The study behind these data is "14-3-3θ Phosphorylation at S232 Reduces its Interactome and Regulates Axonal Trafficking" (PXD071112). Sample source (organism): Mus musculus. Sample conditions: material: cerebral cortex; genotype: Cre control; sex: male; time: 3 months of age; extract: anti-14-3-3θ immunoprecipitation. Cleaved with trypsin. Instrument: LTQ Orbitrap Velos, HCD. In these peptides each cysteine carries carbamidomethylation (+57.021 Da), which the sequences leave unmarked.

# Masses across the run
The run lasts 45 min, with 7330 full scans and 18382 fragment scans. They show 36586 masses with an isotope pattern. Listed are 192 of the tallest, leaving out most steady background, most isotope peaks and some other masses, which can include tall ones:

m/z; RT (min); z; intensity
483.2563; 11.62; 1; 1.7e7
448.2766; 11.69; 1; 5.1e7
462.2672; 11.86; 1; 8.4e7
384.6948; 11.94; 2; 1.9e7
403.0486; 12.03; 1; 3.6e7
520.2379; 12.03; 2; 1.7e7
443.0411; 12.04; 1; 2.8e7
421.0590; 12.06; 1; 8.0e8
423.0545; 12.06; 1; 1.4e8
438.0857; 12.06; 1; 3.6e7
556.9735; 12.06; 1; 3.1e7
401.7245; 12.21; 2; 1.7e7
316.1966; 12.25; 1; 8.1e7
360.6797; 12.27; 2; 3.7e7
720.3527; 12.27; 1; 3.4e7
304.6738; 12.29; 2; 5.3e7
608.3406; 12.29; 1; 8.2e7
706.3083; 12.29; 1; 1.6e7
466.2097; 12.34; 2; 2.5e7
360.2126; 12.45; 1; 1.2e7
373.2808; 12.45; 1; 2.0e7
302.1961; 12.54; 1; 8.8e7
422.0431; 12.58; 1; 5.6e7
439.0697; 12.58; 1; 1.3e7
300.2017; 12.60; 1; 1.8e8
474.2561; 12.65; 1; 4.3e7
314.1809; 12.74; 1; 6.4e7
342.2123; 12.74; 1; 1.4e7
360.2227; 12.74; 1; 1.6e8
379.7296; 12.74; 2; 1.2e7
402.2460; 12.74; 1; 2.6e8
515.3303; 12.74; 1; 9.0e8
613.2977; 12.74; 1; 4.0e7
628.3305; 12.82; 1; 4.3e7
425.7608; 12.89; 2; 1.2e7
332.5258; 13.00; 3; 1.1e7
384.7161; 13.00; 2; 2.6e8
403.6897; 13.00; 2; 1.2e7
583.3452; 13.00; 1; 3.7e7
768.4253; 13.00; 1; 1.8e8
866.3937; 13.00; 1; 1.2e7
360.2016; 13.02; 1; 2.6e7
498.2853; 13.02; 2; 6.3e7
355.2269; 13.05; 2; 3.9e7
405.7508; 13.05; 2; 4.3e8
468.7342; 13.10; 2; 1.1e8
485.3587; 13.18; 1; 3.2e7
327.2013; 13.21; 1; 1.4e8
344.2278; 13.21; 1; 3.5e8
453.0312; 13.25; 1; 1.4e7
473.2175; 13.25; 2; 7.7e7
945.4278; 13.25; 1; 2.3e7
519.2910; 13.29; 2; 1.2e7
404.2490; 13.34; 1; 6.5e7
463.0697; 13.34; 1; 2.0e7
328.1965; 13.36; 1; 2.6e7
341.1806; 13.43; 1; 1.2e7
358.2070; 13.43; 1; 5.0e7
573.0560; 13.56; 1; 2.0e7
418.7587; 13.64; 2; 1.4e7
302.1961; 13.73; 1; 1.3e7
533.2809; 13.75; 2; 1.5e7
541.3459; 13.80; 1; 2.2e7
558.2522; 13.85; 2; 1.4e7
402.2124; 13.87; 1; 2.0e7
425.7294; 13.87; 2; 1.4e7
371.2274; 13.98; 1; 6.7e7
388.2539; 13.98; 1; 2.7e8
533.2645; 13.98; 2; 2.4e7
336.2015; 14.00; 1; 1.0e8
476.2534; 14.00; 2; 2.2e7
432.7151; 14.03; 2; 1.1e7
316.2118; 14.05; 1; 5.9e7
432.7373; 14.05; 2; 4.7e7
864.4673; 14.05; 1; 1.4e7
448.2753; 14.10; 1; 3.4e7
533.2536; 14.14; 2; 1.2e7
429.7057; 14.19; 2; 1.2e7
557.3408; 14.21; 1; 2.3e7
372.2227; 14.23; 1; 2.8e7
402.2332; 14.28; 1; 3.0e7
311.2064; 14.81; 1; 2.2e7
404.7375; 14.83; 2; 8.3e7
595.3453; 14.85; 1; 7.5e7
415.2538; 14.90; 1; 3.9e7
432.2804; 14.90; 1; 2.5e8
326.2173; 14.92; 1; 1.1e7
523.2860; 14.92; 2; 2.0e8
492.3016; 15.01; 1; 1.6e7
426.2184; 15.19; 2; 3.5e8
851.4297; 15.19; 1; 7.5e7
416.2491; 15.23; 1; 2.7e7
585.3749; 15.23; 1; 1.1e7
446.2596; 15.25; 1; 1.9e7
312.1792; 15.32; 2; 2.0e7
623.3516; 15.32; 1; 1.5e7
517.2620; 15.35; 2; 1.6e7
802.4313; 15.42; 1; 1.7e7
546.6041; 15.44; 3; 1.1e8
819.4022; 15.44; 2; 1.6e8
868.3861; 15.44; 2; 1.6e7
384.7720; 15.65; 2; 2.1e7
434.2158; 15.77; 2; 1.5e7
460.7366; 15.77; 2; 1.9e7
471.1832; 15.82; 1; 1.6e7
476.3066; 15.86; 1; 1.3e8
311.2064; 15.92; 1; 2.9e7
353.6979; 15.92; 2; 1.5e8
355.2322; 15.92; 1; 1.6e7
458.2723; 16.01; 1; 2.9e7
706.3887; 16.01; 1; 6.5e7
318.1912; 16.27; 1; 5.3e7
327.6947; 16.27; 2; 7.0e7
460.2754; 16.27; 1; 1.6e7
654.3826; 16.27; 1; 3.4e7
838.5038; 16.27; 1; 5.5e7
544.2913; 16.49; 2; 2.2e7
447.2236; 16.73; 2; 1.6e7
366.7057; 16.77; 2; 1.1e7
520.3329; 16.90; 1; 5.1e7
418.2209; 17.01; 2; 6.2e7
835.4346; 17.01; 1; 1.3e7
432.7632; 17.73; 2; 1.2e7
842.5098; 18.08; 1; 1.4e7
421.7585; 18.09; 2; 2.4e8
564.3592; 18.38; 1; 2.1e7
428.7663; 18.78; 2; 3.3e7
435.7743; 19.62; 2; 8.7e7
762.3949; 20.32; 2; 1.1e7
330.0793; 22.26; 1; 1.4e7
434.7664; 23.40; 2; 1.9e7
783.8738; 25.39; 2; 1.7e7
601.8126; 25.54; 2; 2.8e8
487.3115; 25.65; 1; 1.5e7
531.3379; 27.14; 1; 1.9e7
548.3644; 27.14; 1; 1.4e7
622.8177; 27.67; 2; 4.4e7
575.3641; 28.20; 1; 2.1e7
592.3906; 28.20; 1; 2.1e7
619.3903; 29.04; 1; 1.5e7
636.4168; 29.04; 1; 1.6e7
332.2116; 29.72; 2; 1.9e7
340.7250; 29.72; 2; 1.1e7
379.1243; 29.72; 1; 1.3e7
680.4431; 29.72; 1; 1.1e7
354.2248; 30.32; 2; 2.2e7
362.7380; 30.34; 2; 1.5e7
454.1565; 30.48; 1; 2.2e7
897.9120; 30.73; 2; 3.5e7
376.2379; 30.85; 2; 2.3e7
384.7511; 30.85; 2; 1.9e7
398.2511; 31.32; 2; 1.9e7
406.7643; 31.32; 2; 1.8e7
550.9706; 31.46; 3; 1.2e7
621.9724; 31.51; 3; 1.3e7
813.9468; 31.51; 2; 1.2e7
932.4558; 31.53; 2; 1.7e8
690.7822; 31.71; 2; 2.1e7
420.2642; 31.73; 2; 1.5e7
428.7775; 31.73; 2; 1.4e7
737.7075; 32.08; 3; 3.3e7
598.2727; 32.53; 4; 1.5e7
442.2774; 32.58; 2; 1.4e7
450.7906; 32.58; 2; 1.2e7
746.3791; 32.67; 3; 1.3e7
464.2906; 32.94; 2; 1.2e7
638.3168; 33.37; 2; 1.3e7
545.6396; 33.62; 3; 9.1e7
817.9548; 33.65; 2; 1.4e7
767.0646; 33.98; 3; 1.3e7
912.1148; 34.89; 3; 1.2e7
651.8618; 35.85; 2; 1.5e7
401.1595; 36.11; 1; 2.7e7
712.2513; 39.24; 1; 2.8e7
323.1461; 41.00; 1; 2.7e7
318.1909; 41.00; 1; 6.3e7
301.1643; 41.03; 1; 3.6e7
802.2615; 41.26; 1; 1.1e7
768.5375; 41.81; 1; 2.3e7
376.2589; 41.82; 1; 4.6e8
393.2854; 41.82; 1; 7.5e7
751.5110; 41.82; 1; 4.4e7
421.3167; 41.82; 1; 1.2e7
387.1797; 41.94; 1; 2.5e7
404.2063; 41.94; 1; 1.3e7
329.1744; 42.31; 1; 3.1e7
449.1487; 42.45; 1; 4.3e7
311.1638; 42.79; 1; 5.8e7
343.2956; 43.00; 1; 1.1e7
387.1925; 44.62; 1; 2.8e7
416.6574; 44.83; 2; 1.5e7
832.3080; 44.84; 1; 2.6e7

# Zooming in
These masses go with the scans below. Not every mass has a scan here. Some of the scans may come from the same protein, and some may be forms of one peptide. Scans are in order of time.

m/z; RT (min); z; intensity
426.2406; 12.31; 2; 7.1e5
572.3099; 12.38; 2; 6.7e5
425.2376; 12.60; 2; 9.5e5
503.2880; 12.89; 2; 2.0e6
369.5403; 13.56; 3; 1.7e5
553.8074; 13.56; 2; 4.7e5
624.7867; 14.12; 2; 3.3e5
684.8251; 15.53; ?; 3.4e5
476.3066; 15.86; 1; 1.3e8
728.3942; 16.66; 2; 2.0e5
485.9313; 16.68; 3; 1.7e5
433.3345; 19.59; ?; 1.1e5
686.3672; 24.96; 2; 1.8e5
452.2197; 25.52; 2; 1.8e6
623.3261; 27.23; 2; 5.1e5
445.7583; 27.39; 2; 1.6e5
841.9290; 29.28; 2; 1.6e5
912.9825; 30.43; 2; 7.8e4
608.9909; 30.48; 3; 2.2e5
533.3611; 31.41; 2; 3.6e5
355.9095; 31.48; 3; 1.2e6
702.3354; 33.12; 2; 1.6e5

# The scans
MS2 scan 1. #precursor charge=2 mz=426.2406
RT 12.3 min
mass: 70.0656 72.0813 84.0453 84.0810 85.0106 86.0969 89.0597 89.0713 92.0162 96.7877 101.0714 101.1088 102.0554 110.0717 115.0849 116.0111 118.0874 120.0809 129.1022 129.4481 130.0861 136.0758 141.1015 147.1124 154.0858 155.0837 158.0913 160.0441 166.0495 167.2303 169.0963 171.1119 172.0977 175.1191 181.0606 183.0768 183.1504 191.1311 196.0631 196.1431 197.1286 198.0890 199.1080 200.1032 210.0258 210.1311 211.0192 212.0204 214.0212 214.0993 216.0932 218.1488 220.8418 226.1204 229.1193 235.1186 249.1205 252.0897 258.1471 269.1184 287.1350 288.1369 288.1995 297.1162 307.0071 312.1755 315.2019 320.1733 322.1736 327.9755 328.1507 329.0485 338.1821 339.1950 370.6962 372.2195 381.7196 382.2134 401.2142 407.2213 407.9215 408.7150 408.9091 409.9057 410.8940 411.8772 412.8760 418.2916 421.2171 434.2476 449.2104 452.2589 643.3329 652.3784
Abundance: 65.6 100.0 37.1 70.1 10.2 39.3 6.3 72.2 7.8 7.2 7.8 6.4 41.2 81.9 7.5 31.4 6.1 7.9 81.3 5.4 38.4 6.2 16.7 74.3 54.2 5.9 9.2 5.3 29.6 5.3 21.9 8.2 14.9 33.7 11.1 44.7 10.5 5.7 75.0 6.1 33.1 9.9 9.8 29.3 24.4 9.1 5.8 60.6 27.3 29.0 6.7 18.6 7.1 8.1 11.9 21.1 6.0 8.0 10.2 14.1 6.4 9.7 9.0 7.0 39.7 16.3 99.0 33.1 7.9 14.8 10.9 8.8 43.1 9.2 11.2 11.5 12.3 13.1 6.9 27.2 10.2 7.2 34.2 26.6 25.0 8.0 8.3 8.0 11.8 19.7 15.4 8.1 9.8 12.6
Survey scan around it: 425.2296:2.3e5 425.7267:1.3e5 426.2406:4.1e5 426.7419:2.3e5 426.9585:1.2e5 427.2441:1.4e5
Putative peptide: AQSIHPAK (confidence 99%)
Protein: Tuberin (Tsc2, Q61037)
Peak labels: 70.0656 imm. P | 84.0453 imm. Q-NH3 | 84.0810 imm. K-NH3 | 86.0969 imm. L/I | 101.0714 imm. Q | 101.1088 imm. K | 110.0717 imm. H | 129.1022 y1-H2O | 130.0861 y1-NH3 | 147.1124 y1 | 183.0768 b2-NH3 | 200.1032 b2 | 218.1488 y2 | 269.1184 b3-H2O | 287.1350 b3 | 315.2019 y3 | 320.1733 internal-SIH-H2O | 338.1821 internal-SIH | 381.7196 y7-H2O++ | 382.2134 b4-H2O | 434.2476 y4-H2O | 452.2589 y4 | 652.3784 y6

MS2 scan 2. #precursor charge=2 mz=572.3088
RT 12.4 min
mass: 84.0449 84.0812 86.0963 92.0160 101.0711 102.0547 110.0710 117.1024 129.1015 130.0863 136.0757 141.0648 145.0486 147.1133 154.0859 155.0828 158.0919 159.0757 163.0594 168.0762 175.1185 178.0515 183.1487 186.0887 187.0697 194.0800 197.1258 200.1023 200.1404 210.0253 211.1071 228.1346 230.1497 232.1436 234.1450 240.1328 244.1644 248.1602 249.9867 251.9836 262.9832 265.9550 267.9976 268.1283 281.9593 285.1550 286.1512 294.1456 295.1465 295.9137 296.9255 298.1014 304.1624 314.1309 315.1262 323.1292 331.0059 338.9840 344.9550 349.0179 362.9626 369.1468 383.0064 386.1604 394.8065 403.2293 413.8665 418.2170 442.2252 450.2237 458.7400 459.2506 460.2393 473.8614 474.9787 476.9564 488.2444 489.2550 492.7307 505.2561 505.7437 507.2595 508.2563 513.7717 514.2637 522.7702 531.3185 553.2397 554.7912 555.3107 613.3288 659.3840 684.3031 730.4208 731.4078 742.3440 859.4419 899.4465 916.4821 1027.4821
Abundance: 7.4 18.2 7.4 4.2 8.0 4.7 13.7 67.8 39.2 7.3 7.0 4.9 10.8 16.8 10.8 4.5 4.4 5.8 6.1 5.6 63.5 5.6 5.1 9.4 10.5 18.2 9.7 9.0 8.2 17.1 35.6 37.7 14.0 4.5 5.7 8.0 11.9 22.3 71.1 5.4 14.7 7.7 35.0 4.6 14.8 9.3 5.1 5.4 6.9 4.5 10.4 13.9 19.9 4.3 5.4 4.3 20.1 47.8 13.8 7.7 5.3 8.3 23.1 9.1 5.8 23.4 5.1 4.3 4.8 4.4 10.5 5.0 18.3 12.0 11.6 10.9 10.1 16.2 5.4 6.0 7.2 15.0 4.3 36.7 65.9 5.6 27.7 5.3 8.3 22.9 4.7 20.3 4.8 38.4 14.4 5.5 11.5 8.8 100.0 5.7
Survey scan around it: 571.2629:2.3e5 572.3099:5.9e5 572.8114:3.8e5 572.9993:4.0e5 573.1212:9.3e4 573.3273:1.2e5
Putative peptide: VQGEAQKVER (confidence 99%)
Protein: IQ motif and SEC7 domain-containing protein 1 (Iqsec1, Q8R0S2) (or a close relative)
Peak labels: 84.0449 imm. E-H2O | 84.0812 imm. K-NH3 | 101.0711 imm. Q | 102.0547 imm. E | 158.0919 y1-NH3 | 175.1185 y1 | 200.1404 a2 | 211.1071 b2-NH3 | 228.1346 b2 | 268.1283 b3-NH3 | 285.1550 b3 | 286.1512 y2-H2O | 304.1624 y2 | 315.1262 internal-QGE | 386.1604 internal-QGEA | 403.2293 y3 | 450.2237 y8-NH3++ | 458.7400 y8++ | 513.7717 y9-H2O++ | 514.2637 y9-NH3++ | 522.7702 y9++ | 531.3185 y4 | 659.3840 y5 | 730.4208 y6 | 859.4419 y7 | 899.4465 y8-NH3 | 916.4821 y8

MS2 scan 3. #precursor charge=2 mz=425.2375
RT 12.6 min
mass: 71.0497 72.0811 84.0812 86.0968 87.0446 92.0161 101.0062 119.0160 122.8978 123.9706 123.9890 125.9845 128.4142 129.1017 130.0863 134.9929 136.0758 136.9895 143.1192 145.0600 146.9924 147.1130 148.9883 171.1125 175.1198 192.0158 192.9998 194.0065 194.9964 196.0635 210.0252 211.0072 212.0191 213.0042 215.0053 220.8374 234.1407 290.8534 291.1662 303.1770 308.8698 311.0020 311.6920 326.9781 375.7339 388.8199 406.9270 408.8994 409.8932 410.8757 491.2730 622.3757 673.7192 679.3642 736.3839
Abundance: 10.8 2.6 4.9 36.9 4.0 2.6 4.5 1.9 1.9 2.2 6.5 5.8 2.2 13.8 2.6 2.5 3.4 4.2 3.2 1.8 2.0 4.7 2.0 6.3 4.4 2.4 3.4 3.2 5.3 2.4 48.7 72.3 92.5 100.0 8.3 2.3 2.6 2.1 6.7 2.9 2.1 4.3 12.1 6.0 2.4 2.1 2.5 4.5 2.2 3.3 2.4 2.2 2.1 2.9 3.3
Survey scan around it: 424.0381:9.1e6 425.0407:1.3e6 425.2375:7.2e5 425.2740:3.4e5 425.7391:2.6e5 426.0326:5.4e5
Putative peptide: LGSTTVGSK (confidence 90%)
Protein: Serine/threonine-protein kinase MARK1 (Mark1, Q8VHJ5)
Peak labels: 72.0811 imm. V | 84.0812 imm. K-NH3 | 86.0968 imm. L/I | 129.1017 y1-H2O | 130.0863 y1-NH3 | 143.1192 a2 | 147.1130 y1 | 171.1125 b2 | 291.1662 y3 | 679.3642 y7 | 736.3839 y8

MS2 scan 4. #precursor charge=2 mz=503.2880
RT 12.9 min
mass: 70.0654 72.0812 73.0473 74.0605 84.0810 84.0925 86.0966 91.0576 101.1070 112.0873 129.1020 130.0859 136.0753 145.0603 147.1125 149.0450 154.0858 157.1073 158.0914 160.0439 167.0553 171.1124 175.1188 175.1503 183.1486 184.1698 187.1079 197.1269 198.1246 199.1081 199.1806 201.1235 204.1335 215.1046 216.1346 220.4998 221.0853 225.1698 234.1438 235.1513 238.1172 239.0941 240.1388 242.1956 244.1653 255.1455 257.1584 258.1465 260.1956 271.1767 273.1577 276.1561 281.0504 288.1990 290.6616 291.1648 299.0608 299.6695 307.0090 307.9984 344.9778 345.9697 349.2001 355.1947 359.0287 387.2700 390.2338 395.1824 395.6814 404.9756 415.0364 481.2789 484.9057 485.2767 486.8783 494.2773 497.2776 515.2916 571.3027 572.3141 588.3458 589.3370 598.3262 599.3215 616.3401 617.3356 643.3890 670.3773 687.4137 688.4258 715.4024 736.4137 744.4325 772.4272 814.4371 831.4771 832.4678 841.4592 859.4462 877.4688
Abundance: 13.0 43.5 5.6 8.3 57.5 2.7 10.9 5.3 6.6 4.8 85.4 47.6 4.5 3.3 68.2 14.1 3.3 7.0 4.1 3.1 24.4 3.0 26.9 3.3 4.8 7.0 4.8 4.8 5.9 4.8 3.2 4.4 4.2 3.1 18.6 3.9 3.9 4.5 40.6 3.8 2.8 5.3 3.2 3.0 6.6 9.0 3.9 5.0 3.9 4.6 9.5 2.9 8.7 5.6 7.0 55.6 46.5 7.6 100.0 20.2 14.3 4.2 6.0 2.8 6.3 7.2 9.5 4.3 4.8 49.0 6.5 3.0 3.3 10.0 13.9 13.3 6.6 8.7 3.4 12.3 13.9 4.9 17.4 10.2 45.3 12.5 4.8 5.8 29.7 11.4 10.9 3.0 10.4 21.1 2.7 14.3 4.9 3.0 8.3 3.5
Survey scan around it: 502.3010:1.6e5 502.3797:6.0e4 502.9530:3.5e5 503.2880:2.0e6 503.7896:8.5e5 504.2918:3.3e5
Putative peptide: RLGSTTVGSK (confidence 99%)
Protein: Serine/threonine-protein kinase MARK1 (Mark1, Q8VHJ5)
Peak labels: 72.0812 imm. V | 74.0605 imm. T | 84.0810 imm. K-NH3 | 86.0966 imm. L/I | 101.1070 imm. K | 112.0873 imm. R-NH3 | 129.1020 y1-H2O | 130.0859 y1-NH3 | 147.1125 y1 | 216.1346 y2-H2O | 234.1438 y2 | 235.1513 y2 isotope | 242.1956 a2 | 258.1465 b5++ | 273.1577 y3-H2O | 291.1648 y3 | 299.6695 b6-H2O++ | 349.2001 b7-H2O++ | 390.2338 y4 | 494.2773 precursor-H2O++ | 497.2776 b5-H2O | 515.2916 b5 | 588.3458 a6 | 598.3262 b6-H2O | 599.3215 b6-NH3 | 616.3401 b6 | 617.3356 b6 isotope | 687.4137 a7 | 688.4258 a7 isotope | 715.4024 b7 | 744.4325 a8 | 772.4272 b8 | 841.4592 b9-H2O | 859.4462 b9

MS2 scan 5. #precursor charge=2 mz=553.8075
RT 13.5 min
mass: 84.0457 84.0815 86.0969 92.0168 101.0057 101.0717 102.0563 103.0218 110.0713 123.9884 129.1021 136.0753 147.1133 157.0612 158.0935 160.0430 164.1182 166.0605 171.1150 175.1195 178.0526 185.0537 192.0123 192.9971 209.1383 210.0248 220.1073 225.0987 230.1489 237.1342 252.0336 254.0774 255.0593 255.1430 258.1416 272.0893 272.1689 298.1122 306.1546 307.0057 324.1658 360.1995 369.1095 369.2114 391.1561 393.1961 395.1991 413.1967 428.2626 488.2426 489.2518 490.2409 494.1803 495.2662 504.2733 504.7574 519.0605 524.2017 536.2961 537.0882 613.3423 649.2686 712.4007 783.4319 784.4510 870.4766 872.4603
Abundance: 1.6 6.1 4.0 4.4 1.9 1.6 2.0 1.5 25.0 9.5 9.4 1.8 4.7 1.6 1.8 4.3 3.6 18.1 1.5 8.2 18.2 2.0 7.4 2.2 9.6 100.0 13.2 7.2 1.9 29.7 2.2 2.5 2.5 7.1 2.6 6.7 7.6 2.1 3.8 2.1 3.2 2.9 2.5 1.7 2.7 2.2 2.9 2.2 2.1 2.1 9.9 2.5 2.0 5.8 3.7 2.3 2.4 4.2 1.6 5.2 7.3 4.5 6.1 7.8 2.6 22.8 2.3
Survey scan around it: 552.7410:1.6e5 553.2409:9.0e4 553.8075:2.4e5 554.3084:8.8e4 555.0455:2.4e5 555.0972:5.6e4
Putative peptide: VHSAVGQGVPR (confidence 99%)
Protein: TBC1 domain family member 1 (Tbc1d1, Q60949)
Peak labels: 84.0457 imm. Q-NH3 | 101.0717 imm. Q | 110.0713 imm. H | 158.0935 y1-NH3 | 175.1195 y1 | 209.1383 a2 | 237.1342 b2 | 255.1430 y2-NH3 | 258.1416 internal-SAV | 272.1689 y2 | 306.1546 b3-H2O | 324.1658 b3 | 395.1991 b4 | 428.2626 y4 | 495.2662 y10-H2O++ | 504.2733 y10++ | 613.3423 y6 | 712.4007 y7 | 783.4319 y8 | 870.4766 y9

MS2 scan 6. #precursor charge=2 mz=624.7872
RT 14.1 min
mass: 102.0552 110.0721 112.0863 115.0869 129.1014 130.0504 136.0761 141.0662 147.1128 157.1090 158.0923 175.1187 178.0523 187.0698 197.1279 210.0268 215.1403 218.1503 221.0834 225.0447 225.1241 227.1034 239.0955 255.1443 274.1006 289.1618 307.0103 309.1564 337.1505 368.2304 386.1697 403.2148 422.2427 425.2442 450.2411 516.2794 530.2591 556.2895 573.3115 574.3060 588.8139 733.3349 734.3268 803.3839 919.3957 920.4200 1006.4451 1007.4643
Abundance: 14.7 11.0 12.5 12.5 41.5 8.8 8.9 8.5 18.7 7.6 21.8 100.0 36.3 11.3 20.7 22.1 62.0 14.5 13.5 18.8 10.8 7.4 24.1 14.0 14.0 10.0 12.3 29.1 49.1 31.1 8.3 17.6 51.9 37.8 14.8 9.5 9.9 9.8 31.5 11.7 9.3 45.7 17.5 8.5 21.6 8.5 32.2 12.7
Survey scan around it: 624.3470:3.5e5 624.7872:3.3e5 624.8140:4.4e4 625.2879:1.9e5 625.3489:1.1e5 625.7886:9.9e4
Putative peptide: ELSGECGLNNR (confidence 99%)
Protein: Tuberin (Tsc2, Q61037)
Peak labels: 102.0552 a1 | 112.0863 imm. R-NH3 | 157.1090 y1-H2O | 158.0923 y1-NH3 | 175.1187 y1 | 215.1403 a2 | 225.1241 b2-H2O | 274.1006 internal-SGE | 289.1618 y2 | 386.1697 y3-NH3 | 403.2148 y3 | 516.2794 y4 | 556.2895 y5-NH3 | 573.3115 y5 | 574.3060 y5 isotope | 733.3349 y6 | 734.3268 y6 isotope | 919.3957 y8 | 1006.4451 y9 | 1007.4643 y9 isotope

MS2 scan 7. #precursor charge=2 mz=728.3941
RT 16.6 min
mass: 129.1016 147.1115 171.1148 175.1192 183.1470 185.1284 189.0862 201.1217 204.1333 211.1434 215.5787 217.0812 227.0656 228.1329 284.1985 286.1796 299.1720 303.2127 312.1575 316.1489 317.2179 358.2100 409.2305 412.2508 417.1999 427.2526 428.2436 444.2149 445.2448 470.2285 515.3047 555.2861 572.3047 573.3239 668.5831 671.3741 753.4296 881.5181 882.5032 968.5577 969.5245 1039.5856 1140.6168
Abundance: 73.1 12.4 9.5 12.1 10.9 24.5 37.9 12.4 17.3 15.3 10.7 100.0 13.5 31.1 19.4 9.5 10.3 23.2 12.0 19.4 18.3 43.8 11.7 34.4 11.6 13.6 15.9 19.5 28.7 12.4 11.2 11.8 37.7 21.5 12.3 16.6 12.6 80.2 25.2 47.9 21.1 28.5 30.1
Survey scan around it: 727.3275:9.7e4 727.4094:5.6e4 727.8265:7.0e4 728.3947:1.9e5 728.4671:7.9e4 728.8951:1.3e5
Putative peptide: SEVTASPLVGPDRK (confidence 99%)
Protein: Serine/threonine-protein kinase MARK1 (Mark1, Q8VHJ5)
Peak labels: 129.1016 y1-H2O | 147.1115 y1 | 183.1470 internal-PL-CO | 189.0862 a2 | 201.1217 internal-VT | 211.1434 internal-PL | 217.0812 b2 | 286.1796 y2-NH3 | 303.2127 y2 | 316.1489 b3 | 417.1999 b4 | 470.2285 b5-H2O | 515.3047 y4 | 555.2861 y5-NH3 | 572.3047 y5 | 671.3741 y6 | 881.5181 y8 | 968.5577 y9 | 1039.5856 y10 | 1140.6168 y11

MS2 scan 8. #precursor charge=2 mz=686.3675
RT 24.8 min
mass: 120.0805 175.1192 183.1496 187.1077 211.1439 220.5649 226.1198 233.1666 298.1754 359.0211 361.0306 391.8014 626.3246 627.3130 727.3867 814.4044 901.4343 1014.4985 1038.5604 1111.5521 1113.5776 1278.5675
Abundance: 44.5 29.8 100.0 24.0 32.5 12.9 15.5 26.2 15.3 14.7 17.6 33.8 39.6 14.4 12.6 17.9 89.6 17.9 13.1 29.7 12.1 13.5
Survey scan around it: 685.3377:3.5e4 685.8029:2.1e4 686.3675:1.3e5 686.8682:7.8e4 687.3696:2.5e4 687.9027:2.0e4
Putative peptide: FLPISSTPQPER (confidence 99%)
Protein: Spire type actin nucleation factor 1 (Spire1, A0A5H1ZRL1)
Peak labels: 120.0805 imm. F | 175.1192 y1 | 183.1496 internal-LP-CO | 211.1439 internal-LP | 226.1198 internal-PQ | 233.1666 a2 | 298.1754 internal-PIS | 626.3246 y5 | 727.3867 y6 | 814.4044 y7 | 901.4343 y8 | 1014.4985 y9 | 1111.5521 y10

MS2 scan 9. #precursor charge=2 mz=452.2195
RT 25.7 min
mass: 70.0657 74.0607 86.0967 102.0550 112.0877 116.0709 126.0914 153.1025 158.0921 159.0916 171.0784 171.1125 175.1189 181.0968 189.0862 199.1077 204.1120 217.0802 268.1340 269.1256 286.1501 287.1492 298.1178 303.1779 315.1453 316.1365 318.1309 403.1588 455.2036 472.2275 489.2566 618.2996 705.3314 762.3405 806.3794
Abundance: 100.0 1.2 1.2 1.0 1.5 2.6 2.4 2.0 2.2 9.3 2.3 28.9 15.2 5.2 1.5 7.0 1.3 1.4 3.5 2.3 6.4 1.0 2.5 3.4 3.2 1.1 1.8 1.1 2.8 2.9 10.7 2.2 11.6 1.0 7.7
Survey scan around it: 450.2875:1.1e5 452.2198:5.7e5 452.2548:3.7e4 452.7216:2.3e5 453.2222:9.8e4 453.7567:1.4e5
Putative peptide: EVGWEQR (confidence 75%); ERNNSQR (confidence 20%)
The evidence is split between these peptides.
Protein: Isoform 2 of Tripartite motif-containing protein 14 (Trim14, Q8BVW3-2), if the peptide is right
Peak labels under the best match: 102.0550 a1 | 112.0877 imm. R-NH3 | 158.0921 y1-NH3 | 159.0916 imm. W | 175.1189 y1 | 268.1340 b3-H2O | 303.1779 y2 | 618.2996 y4

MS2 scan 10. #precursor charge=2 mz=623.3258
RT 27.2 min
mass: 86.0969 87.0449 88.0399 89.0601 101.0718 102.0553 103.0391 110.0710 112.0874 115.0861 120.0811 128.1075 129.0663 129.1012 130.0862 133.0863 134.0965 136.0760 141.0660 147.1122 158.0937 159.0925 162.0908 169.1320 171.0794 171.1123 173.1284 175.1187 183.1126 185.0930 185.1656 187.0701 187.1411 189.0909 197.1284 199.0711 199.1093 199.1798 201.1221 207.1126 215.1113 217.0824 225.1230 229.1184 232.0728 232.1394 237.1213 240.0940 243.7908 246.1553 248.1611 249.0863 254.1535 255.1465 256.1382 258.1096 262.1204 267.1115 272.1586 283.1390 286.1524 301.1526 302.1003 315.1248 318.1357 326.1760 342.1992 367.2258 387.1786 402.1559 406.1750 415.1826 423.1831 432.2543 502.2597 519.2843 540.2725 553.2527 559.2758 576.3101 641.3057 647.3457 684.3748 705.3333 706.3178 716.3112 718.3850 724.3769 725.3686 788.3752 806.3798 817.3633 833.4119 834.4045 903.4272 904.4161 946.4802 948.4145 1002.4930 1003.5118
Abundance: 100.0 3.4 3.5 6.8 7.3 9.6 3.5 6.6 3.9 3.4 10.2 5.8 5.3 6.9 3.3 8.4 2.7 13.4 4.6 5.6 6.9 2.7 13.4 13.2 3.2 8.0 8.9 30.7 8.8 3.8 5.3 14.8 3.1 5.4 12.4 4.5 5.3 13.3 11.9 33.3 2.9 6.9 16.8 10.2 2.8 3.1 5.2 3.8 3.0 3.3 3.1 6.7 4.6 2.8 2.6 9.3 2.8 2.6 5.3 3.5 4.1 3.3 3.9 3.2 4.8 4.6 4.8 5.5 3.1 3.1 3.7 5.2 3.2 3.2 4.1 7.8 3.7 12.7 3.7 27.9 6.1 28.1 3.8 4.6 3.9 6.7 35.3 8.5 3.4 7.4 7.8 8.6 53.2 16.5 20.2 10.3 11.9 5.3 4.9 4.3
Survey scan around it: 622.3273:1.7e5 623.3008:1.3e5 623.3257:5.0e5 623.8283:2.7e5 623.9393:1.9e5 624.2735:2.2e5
Putative peptide: ADLIDAAGSSLGR (confidence 99%)
Protein: HECT domain E3 ubiquitin protein ligase 4 (Hectd4, E9Q2E4)
Peak labels: 86.0969 imm. L/I | 88.0399 imm. D | 112.0874 imm. R-NH3 | 158.0937 y1-NH3 | 175.1187 y1 | 187.0701 b2 | 215.1113 y2-NH3 | 232.1394 y2 | 258.1096 internal-DAA | 272.1586 a3 | 315.1248 internal-DAAG | 342.1992 internal-DLI | 432.2543 y4 | 502.2597 y5-NH3 | 519.2843 y5 | 559.2758 y6-NH3 | 576.3101 y6 | 647.3457 y7 | 718.3850 y8 | 833.4119 y9 | 834.4045 y9 isotope | 946.4802 y10

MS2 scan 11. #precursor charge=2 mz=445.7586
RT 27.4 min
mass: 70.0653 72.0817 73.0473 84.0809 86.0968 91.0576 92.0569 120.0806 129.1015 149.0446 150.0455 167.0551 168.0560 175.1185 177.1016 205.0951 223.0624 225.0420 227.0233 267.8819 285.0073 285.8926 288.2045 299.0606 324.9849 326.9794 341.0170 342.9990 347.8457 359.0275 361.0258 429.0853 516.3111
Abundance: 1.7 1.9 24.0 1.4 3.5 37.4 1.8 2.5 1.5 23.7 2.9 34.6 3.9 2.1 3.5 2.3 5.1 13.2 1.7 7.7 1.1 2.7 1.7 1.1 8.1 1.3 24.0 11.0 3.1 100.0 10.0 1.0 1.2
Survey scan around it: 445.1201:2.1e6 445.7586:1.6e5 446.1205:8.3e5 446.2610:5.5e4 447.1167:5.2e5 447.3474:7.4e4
Putative peptide: GFAVVEIR (confidence 90%)
Protein: HECT domain E3 ubiquitin protein ligase 4 (Hectd4, E9Q2E4)
Peak labels: 72.0817 imm. V | 86.0968 imm. L/I | 120.0806 imm. F | 175.1185 y1 | 177.1016 a2 | 205.0951 b2 | 288.2045 y2 | 516.3111 y4

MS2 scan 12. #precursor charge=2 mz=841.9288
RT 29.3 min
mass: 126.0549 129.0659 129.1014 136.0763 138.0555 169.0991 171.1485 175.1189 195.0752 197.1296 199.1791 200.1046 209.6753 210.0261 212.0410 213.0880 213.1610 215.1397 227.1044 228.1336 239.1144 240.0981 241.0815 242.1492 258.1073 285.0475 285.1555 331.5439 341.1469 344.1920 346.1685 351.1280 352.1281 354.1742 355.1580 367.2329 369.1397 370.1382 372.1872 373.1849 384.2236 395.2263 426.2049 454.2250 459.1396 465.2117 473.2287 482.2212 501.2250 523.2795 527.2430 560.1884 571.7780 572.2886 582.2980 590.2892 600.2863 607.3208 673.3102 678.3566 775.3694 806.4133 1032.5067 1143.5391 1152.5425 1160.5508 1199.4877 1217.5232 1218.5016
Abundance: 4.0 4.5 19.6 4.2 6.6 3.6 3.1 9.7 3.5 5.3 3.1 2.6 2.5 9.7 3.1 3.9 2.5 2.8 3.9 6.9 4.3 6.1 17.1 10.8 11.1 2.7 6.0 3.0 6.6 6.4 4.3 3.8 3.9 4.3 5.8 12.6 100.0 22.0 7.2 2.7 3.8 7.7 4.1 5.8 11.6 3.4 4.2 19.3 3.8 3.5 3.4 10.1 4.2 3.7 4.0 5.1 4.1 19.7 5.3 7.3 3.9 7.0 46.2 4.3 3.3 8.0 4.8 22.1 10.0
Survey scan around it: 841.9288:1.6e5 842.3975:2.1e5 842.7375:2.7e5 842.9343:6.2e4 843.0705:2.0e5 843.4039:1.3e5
Putative peptide: (pyro)-QGLLQQPEQAPFTSR (confidence 99%)
Protein: HECT domain E3 ubiquitin protein ligase 4 (Hectd4, E9Q2E4)
Peak labels: 175.1189 y1 | 346.1685 y3-NH3 | 354.1742 internal-QQP | 355.1580 internal-QPE | 367.2329 a4 | 395.2263 b4 | 523.2795 b5 | 571.7780 y10-H2O++ | 572.2886 y10-H2O++ isotope | 590.2892 y5-NH3 | 607.3208 y5 | 678.3566 y6 | 806.4133 y7 | 1032.5067 y9 | 1143.5391 y10-NH3 | 1160.5508 y10

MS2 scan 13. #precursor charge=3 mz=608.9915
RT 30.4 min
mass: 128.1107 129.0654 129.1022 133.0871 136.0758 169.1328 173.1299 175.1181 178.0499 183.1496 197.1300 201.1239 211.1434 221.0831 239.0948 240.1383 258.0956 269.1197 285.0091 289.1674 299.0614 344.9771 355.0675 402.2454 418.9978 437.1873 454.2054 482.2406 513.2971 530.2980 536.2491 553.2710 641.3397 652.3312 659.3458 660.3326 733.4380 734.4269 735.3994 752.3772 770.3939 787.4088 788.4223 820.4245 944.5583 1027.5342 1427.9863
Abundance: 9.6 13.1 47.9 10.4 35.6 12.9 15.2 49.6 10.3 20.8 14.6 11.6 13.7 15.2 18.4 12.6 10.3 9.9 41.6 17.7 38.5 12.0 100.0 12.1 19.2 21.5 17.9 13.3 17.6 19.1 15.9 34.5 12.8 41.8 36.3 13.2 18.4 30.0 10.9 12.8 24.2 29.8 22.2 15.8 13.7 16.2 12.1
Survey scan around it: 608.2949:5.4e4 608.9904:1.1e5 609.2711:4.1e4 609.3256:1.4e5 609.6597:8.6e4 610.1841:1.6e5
Putative peptide: VPGNNAVVSSLQEQLNR (confidence 99%)
Protein: Rho GTPase-activating protein 23 (Arhgap23, Q69ZH9)
Peak labels: 169.1328 a2 | 175.1181 y1 | 197.1300 b2 | 269.1197 internal-PGN | 289.1674 y2 | 402.2454 y3 | 454.2054 internal-PGNNA | 482.2406 b5 | 513.2971 y4-NH3 | 530.2980 y4 | 536.2491 b6-NH3 | 553.2710 b6 | 641.3397 y5-H2O | 652.3312 b7 | 659.3458 y5 | 770.3939 y6-NH3 | 787.4088 y6 | 788.4223 y6 isotope | 820.4245 b9-H2O

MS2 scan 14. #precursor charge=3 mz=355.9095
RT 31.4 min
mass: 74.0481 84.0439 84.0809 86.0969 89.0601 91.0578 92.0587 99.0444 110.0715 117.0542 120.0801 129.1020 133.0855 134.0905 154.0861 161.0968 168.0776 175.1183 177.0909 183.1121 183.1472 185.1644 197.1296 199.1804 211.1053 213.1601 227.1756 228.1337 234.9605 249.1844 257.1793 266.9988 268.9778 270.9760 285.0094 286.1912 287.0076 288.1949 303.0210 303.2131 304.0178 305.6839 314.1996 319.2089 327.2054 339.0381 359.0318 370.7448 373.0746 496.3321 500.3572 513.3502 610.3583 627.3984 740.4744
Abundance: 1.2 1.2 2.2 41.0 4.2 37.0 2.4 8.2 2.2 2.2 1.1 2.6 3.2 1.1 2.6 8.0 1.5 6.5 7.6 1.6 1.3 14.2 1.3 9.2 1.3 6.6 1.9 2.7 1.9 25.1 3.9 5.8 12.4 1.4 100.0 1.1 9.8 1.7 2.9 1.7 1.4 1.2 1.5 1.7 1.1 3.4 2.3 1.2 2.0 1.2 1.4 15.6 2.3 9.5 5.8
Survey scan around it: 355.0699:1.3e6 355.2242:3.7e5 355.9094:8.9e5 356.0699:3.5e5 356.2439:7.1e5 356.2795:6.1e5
Putative peptide: LLVLNPIKR (confidence 99%)
Protein: Serine/threonine-protein kinase MARK1 (Mark1, Q8VHJ5)
Peak labels: 84.0809 imm. K-NH3 | 86.0969 imm. L/I | 175.1183 y1 | 199.1804 a2 | 227.1756 b2 | 257.1793 y4++ | 286.1912 y2-NH3 | 303.2131 y2 | 305.6839 y5-NH3++ | 314.1996 y5++ | 327.2054 internal-VLN | 370.7448 y6++ | 513.3502 y4 | 610.3583 y5-NH3 | 627.3984 y5 | 740.4744 y6

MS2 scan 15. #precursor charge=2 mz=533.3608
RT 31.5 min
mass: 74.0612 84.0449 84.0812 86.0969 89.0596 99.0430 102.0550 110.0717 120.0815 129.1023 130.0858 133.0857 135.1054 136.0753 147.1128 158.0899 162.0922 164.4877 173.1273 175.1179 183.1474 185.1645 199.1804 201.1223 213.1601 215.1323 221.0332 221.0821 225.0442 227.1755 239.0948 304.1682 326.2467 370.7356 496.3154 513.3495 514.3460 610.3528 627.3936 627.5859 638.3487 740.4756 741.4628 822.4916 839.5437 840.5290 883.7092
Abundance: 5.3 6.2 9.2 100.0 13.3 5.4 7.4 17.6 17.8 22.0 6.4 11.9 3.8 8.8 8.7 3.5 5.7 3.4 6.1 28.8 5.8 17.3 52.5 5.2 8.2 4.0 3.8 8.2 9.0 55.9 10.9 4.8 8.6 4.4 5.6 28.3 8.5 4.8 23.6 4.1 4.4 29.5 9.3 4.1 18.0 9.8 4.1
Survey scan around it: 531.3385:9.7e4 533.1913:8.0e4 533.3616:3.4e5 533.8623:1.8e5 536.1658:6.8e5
Same neutral mass as scan 14, in a different charge state and at about the same time. Shared peaks include that scan's b2, y1, y4, y5, y6 and y6++.
Putative peptide: LLVLNPIKR (confidence 99%)
Protein: Serine/threonine-protein kinase MARK1 (Mark1, Q8VHJ5)
Peak labels: 84.0812 imm. K-NH3 | 86.0969 imm. L/I | 158.0899 y1-NH3 | 175.1179 y1 | 185.1645 internal-LV-CO | 199.1804 a2 | 213.1601 internal-LV | 227.1755 b2 | 326.2467 b3 | 370.7356 y6++ | 496.3154 y4-NH3 | 513.3495 y4 | 514.3460 y4 isotope | 627.3936 y5 | 740.4756 y6 | 839.5437 y7

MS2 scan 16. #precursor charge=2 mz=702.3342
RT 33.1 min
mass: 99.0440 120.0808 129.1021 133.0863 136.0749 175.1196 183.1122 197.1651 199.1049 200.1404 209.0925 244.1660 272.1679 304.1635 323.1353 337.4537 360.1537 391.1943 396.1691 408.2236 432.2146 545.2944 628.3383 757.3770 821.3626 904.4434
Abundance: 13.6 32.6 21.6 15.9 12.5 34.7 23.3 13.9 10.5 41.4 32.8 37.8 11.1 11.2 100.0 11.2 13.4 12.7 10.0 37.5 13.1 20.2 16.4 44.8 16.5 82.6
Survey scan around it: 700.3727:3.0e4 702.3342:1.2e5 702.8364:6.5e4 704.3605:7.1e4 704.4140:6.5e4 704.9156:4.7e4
Putative peptide: (pyro)-QPNIFEM(ox)LQER (confidence 99%)
Protein: E3 ubiquitin-protein ligase HECW1 (Hecw1, Q8K4P8)
Peak labels: 120.0808 imm. F | 175.1196 y1 | 209.0925 b2 | 304.1635 y2 | 323.1353 b3 | 432.2146 y3 | 545.2944 y4 | 628.3383 y5-CH4SO | 757.3770 y6-CH4SO | 821.3626 y6 | 904.4434 y7-CH4SO

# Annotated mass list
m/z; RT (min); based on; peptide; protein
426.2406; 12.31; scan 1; AQSIHPAK; Tsc2
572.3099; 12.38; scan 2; VQGEAQKVER; Iqsec1 (or a close relative)
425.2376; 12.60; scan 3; LGSTTVGSK; Mark1
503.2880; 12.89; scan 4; RLGSTTVGSK; Mark1
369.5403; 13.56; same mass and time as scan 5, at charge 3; VHSAVGQGVPR; Tbc1d1
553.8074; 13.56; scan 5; VHSAVGQGVPR; Tbc1d1
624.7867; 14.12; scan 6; ELSGECGLNNR; Tsc2
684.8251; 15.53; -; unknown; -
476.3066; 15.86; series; probably an ethoxylated polymer, in a series 44.026 Da apart in neutral mass; -
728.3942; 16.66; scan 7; SEVTASPLVGPDRK; Mark1
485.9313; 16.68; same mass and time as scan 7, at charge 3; SEVTASPLVGPDRK; Mark1
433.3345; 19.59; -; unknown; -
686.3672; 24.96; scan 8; FLPISSTPQPER; Spire1
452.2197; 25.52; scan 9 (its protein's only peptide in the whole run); EVGWEQR (uncertain); Trim14, if the peptide is right (rests on one peptide)
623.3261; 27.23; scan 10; ADLIDAAGSSLGR; Hectd4
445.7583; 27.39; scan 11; GFAVVEIR; Hectd4
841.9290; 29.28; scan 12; (pyro)-QGLLQQPEQAPFTSR; Hectd4
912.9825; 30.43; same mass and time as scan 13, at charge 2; VPGNNAVVSSLQEQLNR; Arhgap23
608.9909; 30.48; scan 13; VPGNNAVVSSLQEQLNR; Arhgap23
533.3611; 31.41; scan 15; LLVLNPIKR; Mark1
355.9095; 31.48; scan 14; LLVLNPIKR; Mark1
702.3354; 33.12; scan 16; (pyro)-QPNIFEM(ox)LQER; Hecw1

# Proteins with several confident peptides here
- Scans 1 and 6: 2 peptides of Tuberin (Tsc2, Q61037). These scans cover residues 47-57 and 431-438 of its 1814 residues.
- Scans 3, 4, 7, 14 and 15: 4 peptides of Serine/threonine-protein kinase MARK1 (Mark1, Q8VHJ5). These scans cover residues 291-299 and 460-483 of its 795 residues.
- Scans 10, 11 and 12: 3 peptides of HECT domain E3 ubiquitin protein ligase 4 (Hectd4, E9Q2E4). These scans cover residues 133-147, 584-596 and 3589-3596 of its 4418 residues.